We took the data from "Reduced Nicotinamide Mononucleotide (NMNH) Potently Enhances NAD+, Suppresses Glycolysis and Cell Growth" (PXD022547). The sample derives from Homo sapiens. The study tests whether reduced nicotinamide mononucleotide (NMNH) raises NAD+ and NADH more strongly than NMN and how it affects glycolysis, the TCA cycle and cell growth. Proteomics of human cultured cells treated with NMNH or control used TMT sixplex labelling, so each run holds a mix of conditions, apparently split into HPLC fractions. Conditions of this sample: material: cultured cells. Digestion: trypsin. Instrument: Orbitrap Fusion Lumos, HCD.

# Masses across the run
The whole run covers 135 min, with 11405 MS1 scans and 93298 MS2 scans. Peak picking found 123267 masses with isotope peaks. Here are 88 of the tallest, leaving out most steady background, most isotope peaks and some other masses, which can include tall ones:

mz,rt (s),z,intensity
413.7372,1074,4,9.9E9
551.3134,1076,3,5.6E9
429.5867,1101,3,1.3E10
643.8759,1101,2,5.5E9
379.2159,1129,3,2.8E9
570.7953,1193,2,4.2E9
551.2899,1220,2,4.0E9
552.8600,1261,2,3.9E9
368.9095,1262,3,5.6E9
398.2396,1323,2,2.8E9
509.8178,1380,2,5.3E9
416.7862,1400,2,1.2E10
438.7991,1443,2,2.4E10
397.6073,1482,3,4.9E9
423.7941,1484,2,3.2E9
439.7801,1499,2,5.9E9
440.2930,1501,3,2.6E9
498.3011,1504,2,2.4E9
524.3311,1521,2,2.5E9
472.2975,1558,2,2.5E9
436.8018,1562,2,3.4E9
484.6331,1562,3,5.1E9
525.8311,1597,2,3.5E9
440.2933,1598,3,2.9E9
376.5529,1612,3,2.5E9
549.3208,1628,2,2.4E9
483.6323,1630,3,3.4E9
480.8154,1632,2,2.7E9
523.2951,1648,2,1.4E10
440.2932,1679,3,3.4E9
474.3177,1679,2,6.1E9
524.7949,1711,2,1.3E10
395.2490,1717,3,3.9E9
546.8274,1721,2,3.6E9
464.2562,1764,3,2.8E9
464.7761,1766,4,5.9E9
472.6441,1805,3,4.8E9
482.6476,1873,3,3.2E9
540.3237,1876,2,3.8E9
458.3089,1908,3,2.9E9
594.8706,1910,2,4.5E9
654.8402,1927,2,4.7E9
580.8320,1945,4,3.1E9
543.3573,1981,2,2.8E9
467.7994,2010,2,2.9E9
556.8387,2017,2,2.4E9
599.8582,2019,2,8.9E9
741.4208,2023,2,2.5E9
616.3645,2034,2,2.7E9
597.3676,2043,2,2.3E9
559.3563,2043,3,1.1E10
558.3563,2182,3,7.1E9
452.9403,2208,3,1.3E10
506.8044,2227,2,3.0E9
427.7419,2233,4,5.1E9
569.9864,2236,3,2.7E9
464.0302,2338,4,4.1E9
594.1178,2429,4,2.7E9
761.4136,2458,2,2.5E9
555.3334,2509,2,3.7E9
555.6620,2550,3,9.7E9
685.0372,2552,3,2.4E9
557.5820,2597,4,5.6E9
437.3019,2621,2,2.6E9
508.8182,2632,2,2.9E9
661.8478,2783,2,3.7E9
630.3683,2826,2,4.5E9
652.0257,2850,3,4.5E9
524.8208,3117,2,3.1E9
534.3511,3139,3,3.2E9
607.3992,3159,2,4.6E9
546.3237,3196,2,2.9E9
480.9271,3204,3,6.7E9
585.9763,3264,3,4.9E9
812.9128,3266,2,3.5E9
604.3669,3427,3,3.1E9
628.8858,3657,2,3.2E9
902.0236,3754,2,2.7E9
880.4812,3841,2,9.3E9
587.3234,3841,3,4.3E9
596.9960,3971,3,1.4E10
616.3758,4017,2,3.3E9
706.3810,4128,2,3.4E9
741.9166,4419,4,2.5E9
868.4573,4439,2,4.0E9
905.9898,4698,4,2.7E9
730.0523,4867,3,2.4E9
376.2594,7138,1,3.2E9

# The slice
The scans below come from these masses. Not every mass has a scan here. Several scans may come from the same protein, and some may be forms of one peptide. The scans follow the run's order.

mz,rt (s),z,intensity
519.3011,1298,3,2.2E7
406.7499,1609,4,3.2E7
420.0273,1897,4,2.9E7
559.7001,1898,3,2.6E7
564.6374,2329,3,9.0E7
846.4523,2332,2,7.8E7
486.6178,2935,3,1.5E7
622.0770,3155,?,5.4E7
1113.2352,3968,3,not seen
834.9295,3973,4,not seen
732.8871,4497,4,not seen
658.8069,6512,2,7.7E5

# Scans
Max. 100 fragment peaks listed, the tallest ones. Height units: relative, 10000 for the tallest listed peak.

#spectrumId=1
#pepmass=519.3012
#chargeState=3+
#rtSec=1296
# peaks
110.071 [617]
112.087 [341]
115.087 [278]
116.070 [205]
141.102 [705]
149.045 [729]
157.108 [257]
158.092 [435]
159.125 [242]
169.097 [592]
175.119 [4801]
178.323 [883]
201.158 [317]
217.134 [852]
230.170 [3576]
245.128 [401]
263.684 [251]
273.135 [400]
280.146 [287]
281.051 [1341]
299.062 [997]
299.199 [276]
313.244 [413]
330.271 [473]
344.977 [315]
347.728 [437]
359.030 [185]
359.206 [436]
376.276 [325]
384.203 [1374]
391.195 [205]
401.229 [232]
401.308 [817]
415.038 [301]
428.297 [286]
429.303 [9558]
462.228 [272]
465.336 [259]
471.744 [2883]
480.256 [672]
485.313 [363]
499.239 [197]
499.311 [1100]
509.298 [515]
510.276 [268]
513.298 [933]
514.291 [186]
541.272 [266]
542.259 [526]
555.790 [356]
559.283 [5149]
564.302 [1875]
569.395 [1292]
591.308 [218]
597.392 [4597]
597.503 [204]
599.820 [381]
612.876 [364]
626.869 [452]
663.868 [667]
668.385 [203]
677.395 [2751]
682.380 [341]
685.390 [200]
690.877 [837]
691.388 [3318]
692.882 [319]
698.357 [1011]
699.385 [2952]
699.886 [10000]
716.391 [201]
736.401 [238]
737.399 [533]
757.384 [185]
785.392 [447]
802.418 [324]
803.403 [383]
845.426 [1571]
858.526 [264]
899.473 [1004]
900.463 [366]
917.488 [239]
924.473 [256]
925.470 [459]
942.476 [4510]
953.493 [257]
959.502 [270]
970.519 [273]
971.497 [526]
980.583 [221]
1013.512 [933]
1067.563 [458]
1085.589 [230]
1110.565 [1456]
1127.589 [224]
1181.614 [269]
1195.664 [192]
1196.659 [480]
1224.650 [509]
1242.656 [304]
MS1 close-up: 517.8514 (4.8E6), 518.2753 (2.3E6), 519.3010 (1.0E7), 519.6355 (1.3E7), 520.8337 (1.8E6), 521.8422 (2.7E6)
ID: (+229.16)-KAPAPFRPASER (60%) / K(+229.16)APAPFRPASER (35%)
Fragment ions (top candidate): y1 = 175.119, y3 = 391.195, y4 = 462.228, y5 = 559.283, y5 2+ = 280.146, y8 = 959.502, y8 2+ = 480.256, y10 = 1127.589, y10 2+ = 564.302, y11 2+ = 599.820, b2 = 429.303, b3 2+ = 263.684, b4 = 597.392, b4 2+ = 299.199, b5 2+ = 347.728, b7 2+ = 499.311, b10 2+ = 626.869, b11 2+ = 691.388, y1-H2O = 157.108, y1-NH3 = 158.092, y5-H2O = 541.272, y5-NH3 = 542.259, y6-NH3 = 698.357, y7-NH3 = 845.426, y8-NH3 = 942.476, y8-NH3 2+ = 471.744, y9-NH3 = 1013.512, y10-NH3 = 1110.565, y10-NH3 2+ = 555.790, y11-NH3 = 1181.614, y11-NH3 2+ = 591.308, b7-NH3 = 980.583, b11-H2O 2+ = 682.380, a1 = 330.271, a2 = 401.308, a4 = 569.395, precursor-H2O 3+ = 513.298, internal-AP-CO = 141.102, internal-AP = 169.097, internal-PF-CO = 217.134, internal-PF = 245.128, internal-PFR = 401.229, immonium R-NH3 = 112.087, whole tag = 230.170

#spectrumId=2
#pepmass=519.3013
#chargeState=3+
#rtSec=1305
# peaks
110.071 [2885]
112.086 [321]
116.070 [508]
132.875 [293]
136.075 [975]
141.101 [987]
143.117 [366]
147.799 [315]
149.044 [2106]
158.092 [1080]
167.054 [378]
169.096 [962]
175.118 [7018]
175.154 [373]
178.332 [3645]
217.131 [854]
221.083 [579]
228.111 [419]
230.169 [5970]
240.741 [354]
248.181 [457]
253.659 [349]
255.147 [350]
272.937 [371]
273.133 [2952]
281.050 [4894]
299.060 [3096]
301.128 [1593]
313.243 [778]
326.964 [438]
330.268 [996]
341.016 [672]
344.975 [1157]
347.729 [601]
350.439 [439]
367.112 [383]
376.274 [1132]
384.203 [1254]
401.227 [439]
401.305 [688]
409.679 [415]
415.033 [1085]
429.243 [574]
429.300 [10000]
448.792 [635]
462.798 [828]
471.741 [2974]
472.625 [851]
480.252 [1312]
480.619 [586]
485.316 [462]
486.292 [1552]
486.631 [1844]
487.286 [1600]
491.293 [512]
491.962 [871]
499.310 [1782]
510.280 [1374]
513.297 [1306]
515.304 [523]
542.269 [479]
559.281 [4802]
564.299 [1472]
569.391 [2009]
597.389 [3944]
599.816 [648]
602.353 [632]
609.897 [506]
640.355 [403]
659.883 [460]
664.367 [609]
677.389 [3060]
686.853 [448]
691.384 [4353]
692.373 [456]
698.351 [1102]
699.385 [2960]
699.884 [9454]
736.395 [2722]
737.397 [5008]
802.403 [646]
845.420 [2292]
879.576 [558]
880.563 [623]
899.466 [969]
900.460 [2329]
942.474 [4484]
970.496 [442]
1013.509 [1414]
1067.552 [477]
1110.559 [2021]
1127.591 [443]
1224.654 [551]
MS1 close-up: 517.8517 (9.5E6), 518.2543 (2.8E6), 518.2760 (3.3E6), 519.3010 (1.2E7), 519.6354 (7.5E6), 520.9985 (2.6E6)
ID: K(+229.16)APAPFRPASER (75%) / (+229.16)-KAPAPFRPASER (10%) / none of these (15%)
Fragment ions (top candidate): y1 = 175.118, y5 = 559.281, y8 2+ = 480.252, y10 = 1127.591, y10 2+ = 564.299, y11 2+ = 599.816, b2 = 429.300, b4 = 597.389, b7 2+ = 499.310, b11 2+ = 691.384, y1-NH3 = 158.092, y6-NH3 = 698.351, y7-NH3 = 845.420, y8-NH3 = 942.474, y8-NH3 2+ = 471.741, y9-NH3 = 1013.509, y10-NH3 = 1110.559, a1 = 330.268, a2 = 401.305, a4 = 569.391, precursor-H2O 3+ = 513.297, internal-PFR = 401.227, immonium R-NH3 = 112.086, whole tag = 230.169

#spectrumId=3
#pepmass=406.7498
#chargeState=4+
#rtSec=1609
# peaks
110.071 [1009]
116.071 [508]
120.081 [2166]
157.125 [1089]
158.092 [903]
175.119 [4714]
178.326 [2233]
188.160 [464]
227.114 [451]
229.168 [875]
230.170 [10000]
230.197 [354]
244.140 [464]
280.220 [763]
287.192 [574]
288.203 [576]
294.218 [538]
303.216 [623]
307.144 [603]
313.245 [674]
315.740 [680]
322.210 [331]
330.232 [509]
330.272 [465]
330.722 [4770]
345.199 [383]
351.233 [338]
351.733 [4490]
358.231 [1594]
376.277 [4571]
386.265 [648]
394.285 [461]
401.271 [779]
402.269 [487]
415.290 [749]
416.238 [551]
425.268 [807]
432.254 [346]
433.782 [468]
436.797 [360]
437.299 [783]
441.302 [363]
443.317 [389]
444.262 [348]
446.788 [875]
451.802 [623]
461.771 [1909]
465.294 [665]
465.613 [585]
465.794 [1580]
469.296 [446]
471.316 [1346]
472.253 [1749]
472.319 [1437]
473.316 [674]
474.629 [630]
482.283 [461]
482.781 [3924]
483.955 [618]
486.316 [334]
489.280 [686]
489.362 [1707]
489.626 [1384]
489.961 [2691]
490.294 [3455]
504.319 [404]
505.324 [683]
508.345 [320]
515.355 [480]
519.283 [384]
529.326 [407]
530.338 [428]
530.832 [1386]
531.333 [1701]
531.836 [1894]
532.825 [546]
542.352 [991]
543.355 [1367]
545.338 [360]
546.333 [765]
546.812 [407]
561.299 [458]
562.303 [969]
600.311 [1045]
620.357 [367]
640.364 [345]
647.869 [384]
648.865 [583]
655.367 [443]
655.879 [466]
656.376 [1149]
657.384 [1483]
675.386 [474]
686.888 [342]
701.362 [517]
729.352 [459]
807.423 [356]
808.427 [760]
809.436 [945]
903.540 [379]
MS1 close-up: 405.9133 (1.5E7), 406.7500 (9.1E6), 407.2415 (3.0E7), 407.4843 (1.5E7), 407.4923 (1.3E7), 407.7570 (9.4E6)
ID: (+229.16)-K(+229.16)DFDQK(+229.16)R (99%)
Fragment ions: y1 = 175.119, y3 2+ = 330.722, y5 2+ = 461.771, y6 2+ = 519.283, b1 2+ = 294.218, b2 2+ = 351.733, b3 2+ = 425.268, b4 2+ = 482.781, b5 2+ = 546.812, b6 3+ = 483.955, y1-NH3 = 158.092, y2-NH3 = 515.355, y3-NH3 2+ = 322.210, immonium F = 120.081, whole tag = 230.170

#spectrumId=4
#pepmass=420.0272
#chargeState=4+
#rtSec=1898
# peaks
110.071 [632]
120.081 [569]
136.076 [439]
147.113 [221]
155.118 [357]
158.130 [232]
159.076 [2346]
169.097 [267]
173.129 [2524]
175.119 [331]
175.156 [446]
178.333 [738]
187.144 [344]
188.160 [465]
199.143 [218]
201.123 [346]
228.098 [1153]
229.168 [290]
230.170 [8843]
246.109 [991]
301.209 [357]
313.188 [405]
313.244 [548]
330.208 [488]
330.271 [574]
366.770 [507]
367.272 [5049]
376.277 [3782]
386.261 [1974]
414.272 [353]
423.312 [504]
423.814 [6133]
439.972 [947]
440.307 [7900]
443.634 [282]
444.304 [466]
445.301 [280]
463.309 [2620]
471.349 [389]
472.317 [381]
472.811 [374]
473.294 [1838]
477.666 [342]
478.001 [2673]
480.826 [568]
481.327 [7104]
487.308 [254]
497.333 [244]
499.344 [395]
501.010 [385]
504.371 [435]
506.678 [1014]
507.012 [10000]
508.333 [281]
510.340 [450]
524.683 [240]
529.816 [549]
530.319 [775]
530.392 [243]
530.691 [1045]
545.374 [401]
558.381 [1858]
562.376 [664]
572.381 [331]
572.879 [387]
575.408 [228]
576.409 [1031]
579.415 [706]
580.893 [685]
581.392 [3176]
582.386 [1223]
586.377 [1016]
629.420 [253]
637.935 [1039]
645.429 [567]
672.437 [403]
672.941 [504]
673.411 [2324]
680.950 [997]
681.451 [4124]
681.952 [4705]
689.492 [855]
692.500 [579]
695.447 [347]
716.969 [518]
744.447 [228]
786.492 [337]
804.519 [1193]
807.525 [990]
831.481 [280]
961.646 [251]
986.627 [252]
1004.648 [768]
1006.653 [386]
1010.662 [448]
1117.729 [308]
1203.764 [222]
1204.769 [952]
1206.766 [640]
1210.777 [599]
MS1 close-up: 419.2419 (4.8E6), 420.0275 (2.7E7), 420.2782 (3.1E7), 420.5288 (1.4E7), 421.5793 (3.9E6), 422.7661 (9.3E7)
ID: SASIK(+229.16)DIK(+229.16)K(+229.16) (99%)
Fragment ions: y1 = 376.277, y2 2+ = 367.272, y3 2+ = 423.814, y4 = 961.646, y4 2+ = 481.327, y5 3+ = 440.307, y6 3+ = 478.001, y7 3+ = 507.012, y8 3+ = 530.691, b2 = 159.076, b3 = 246.109, b6 = 831.481, y4-H2O 2+ = 472.317, y4-NH3 2+ = 472.811, b3-H2O = 228.098, internal-SI-CO = 173.129, internal-SI = 201.123, internal-K(+229.16)D-CO = 445.301, internal-IK(+229.16) = 471.349, internal-K(+229.16)D = 473.294, internal-SIK(+229.16) = 558.381, internal-IK(+229.16)D = 586.377, internal-ASIK(+229.16) = 629.420, internal-SIK(+229.16)D = 673.411, whole tag = 230.170

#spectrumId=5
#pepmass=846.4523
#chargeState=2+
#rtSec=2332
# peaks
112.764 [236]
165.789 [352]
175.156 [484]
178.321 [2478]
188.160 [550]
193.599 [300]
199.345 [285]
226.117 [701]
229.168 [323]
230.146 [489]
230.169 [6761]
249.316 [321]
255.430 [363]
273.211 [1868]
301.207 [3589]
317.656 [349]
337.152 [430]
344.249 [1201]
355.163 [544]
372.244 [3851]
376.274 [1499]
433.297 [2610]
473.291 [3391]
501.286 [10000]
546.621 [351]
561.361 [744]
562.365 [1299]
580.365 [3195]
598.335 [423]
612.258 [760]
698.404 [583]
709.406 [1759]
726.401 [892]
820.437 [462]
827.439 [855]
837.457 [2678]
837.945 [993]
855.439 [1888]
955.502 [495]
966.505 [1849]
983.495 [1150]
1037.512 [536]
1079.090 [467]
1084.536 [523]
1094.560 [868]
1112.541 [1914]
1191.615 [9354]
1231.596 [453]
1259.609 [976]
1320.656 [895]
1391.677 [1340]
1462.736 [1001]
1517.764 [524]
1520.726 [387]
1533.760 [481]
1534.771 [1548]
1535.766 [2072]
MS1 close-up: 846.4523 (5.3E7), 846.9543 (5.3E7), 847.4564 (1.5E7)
ID: (+229.16)-AAEPQEQEFGK(+229.16) (99%)
Fragment ions: y1 = 376.274, y2 = 433.297, y3 = 580.365, y4 = 709.406, y5 = 837.457, y6 = 966.505, y7 = 1094.560, y8 = 1191.615, y9 = 1320.656, b1 = 301.207, b2 = 372.244, b3 = 501.286, b4 = 598.335, b5 = 726.401, b6 = 855.439, b7 = 983.495, b8 = 1112.541, b9 = 1259.609, y5-NH3 = 820.437, a1 = 273.211, a2 = 344.249, a3 = 473.291, a5 = 698.404, a6 = 827.439, a7 = 955.502, precursor-NH3 2+ = 837.945, internal-PQ = 226.117, internal-EPQ-H2O = 337.152, internal-EPQ = 355.163, internal-PQEQE = 612.258, whole tag = 230.169

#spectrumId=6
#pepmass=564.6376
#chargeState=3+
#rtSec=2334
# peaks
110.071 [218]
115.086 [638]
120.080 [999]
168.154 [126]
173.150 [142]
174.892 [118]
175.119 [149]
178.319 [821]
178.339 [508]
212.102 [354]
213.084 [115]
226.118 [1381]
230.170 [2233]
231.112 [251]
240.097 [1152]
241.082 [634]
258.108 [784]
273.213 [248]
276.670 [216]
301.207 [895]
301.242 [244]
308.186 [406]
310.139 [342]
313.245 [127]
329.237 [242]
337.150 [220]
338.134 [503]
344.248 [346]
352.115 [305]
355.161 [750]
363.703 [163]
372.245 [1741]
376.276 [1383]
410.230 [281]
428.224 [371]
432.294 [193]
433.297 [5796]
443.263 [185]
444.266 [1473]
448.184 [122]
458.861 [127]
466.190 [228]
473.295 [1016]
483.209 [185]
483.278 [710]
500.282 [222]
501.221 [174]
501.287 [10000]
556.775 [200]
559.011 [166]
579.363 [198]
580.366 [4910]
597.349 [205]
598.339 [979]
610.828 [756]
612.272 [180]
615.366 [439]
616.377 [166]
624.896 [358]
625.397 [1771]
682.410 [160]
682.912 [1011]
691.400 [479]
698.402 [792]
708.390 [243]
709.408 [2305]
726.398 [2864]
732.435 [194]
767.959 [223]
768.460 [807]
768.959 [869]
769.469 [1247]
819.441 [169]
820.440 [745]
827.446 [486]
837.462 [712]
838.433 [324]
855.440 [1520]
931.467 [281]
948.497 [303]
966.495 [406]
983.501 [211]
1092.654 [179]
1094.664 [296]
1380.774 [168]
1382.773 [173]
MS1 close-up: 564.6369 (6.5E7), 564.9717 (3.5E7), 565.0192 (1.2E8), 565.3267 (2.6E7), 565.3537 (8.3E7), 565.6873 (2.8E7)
Same neutral mass as scan 5, at another charge and at about the same time. Recurring here: scan 5's b5, b6, b7, y1, y2, y3, y4 and y5.
ID: (+229.16)-AAEPQEQEFGK(+229.16) (99%)
Fragment ions: y1 = 376.276, y2 = 433.297, y3 = 580.366, y4 = 709.408, y5 = 837.462, b1 = 301.207, b2 = 372.245, b3 = 501.287, b4 = 598.339, b5 = 726.398, b6 = 855.440, b7 = 983.501, y4-H2O = 691.400, y5-NH3 = 820.440, y5-H2O 2+ = 410.230, y6-H2O = 948.497, b3-H2O = 483.278, b5-H2O = 708.390, a1 = 273.213, a2 = 344.248, a3 = 473.295, a5 = 698.402, a6 = 827.446, internal-PQ = 226.118, internal-QE-H2O = 240.097, internal-QE = 258.108, internal-EPQ-H2O = 337.150, internal-EPQ = 355.161, immonium F = 120.080, whole tag = 230.170

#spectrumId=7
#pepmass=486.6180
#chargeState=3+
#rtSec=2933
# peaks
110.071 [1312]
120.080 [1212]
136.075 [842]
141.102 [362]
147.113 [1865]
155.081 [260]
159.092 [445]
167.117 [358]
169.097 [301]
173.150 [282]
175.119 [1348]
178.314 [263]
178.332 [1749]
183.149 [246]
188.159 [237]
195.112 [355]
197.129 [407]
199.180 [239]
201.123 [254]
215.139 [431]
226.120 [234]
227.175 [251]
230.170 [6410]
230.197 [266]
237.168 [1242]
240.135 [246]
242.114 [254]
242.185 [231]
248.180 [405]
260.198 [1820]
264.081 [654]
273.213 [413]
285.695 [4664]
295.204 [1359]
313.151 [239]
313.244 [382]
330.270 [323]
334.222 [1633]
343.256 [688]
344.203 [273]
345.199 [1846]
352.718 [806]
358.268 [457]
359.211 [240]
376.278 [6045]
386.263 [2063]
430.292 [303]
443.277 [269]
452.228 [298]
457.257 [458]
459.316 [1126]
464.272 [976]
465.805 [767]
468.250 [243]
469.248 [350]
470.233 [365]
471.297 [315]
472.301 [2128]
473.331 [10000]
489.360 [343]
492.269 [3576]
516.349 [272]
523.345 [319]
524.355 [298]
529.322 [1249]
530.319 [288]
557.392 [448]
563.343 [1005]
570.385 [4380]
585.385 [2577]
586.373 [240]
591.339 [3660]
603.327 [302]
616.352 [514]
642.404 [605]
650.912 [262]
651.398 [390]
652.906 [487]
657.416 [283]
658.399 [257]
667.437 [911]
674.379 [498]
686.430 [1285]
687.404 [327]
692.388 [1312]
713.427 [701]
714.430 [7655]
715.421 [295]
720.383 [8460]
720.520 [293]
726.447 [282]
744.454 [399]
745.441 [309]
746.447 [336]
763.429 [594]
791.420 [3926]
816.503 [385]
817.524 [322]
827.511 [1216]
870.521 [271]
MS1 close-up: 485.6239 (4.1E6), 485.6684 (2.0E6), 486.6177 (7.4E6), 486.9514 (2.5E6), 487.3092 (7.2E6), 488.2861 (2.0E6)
ID: (+229.16)-DFVEAPPPK(+229.16) (99%)
Fragment ions: y1 = 376.278, y2 = 473.331, y2 2+ = 237.168, y3 = 570.385, y3 2+ = 285.695, y4 = 667.437, y4 2+ = 334.222, b1 = 345.199, b2 = 492.269, b3 = 591.339, b4 = 720.383, b5 = 791.420, y1-H2O = 358.268, a2 = 464.272, a3 = 563.343, a4 = 692.388, internal-AP-CO = 141.102, internal-PP-CO = 167.117, internal-AP = 169.097, internal-PP = 195.112, immonium F = 120.080, whole tag = 230.170

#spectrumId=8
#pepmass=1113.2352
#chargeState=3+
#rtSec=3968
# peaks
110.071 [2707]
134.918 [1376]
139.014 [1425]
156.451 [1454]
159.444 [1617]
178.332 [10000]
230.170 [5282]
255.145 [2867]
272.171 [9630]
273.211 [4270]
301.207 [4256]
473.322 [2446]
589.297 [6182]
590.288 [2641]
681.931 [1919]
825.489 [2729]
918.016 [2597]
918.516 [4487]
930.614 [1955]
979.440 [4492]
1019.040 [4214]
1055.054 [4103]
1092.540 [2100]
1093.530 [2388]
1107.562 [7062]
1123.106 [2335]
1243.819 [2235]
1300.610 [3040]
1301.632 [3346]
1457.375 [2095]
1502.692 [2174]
ID: (+229.16)-APVIRPGGTLGLSEAADSDAHLFQDSTEPR via the M+1 peak (35%) / none of these (65%)
Fragment ions: y2 = 272.171, y5 = 589.297, y8 = 979.440, y9 = 1092.540, y11 = 1300.610, y13 = 1502.692, b1 = 301.207, b17 2+ = 918.016, b19 2+ = 1019.040, b21 2+ = 1123.106, y2-NH3 = 255.145, a1 = 273.211, immonium H = 110.071, whole tag = 230.170, b17 2+ isotope = 918.516

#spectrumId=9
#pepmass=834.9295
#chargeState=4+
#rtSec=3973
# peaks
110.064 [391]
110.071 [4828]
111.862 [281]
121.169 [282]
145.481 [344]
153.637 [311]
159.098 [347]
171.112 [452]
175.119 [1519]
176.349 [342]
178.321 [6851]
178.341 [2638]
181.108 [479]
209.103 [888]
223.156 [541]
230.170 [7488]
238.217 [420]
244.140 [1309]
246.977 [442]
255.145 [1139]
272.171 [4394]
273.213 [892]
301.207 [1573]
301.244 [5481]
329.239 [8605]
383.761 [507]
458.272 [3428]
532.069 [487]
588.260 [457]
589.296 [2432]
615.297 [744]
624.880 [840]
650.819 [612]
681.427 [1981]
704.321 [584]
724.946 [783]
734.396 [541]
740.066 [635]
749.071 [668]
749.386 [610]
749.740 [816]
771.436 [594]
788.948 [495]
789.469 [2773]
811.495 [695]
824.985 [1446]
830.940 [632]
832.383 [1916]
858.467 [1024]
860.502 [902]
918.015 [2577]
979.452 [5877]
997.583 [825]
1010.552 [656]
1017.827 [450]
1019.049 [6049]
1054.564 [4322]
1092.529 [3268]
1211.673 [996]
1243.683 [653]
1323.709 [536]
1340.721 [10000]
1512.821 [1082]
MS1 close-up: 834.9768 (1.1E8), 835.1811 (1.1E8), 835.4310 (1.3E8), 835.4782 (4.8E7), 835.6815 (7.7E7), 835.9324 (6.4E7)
ID: (+229.16)-APVIRPGGTLGLSEAADSDAHLFQDSTEPR (99%)
Fragment ions: y1 = 175.119, y2 = 272.171, y5 = 589.296, y6 = 704.321, y7 = 832.383, y8 = 979.452, y9 = 1092.529, y10 2+ = 615.297, y11 2+ = 650.819, b1 = 301.207, b5 2+ = 383.761, b11 2+ = 624.880, b12 2+ = 681.427, b13 2+ = 724.946, b14 2+ = 789.469, b15 2+ = 824.985, b16 2+ = 860.502, b17 2+ = 918.015, b19 2+ = 1019.049, b20 2+ = 1054.564, b21 3+ = 749.071, y2-NH3 = 255.145, a1 = 273.213, internal-LG = 171.112, internal-AH-CO = 181.108, internal-AH = 209.103, immonium H = 110.071, whole tag = 230.170

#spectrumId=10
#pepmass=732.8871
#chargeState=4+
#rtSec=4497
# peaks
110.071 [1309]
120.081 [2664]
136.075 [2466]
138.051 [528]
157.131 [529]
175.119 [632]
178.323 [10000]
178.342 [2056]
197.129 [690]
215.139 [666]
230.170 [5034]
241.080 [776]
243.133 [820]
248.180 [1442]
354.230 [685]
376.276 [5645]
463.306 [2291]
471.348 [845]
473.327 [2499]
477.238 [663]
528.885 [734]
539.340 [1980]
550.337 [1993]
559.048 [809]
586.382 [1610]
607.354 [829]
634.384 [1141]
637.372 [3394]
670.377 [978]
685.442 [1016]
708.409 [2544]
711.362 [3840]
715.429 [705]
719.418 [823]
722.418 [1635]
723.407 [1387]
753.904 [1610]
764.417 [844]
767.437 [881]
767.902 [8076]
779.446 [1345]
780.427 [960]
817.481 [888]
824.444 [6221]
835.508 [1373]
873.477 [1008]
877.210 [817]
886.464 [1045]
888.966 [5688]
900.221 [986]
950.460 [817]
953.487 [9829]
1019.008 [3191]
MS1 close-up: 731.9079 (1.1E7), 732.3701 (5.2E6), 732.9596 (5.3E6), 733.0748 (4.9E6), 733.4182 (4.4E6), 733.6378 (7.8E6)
ID: (+229.16)-C(+57.02)PARPPPSGSQGLLEEMLAASSSK(+229.16) (99%)
Fragment ions: y1 = 376.276, y2 = 463.306, y3 = 550.337, y4 = 637.372, y5 = 708.409, y6 = 779.446, b12 2+ = 711.362, b13 2+ = 767.902, b14 2+ = 824.444, b15 2+ = 888.966, b16 2+ = 953.487, b17 2+ = 1019.008, internal-LE-CO = 215.139, internal-LE = 243.133, whole tag = 230.170

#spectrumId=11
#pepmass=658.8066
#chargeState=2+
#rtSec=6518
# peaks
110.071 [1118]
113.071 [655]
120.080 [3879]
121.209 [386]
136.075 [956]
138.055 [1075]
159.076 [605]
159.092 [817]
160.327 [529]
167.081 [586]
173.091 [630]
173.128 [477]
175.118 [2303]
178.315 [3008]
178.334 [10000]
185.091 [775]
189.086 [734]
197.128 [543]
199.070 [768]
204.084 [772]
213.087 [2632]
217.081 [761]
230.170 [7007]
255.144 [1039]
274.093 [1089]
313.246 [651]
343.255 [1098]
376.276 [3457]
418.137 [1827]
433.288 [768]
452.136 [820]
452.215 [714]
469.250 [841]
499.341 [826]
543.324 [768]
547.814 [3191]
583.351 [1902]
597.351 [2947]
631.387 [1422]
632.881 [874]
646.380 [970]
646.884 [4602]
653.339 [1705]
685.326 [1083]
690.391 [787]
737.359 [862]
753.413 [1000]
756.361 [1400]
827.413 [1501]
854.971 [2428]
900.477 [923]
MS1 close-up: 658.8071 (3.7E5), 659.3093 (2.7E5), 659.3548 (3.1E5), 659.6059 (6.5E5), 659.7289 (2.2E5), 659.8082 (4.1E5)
ID: no reliable match

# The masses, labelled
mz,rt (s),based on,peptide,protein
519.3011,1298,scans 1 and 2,K(+229.16)APAPFRPASER (site uncertain),TNKS1BP1
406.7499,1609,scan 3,(+229.16)-K(+229.16)DFDQK(+229.16)R,RIOX2
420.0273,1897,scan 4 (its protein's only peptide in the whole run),SASIK(+229.16)DIK(+229.16)K(+229.16),DNAJB11 (rests on one peptide)
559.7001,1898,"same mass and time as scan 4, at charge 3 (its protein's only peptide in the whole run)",SASIK(+229.16)DIK(+229.16)K(+229.16),DNAJB11 (rests on one peptide)
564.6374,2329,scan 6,(+229.16)-AAEPQEQEFGK(+229.16),TNKS1BP1
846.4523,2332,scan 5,(+229.16)-AAEPQEQEFGK(+229.16),TNKS1BP1
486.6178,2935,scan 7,(+229.16)-DFVEAPPPK(+229.16),LARP1
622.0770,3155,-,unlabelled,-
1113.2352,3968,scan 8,(+229.16)-APVIRPGGTLGLSEAADSDAHLFQDSTEPR via the M+1 peak (only a guess),"TNKS1BP1, if the peptide is right"
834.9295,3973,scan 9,(+229.16)-APVIRPGGTLGLSEAADSDAHLFQDSTEPR,TNKS1BP1
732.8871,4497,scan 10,(+229.16)-C(+57.02)PARPPPSGSQGLLEEMLAASSSK(+229.16),TNKS1BP1
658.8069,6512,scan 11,unlabelled,-

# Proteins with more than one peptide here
- Scans 1, 2, 5, 6, 9 and 10: 4 peptides of 182 kDa tankyrase-1-binding protein (TNKS1BP1, Q9C0C2). These scans cover residues 144-155, 944-954, 1443-1466 and 1585-1614 of its 1729 residues. Scan 8 may belong here too.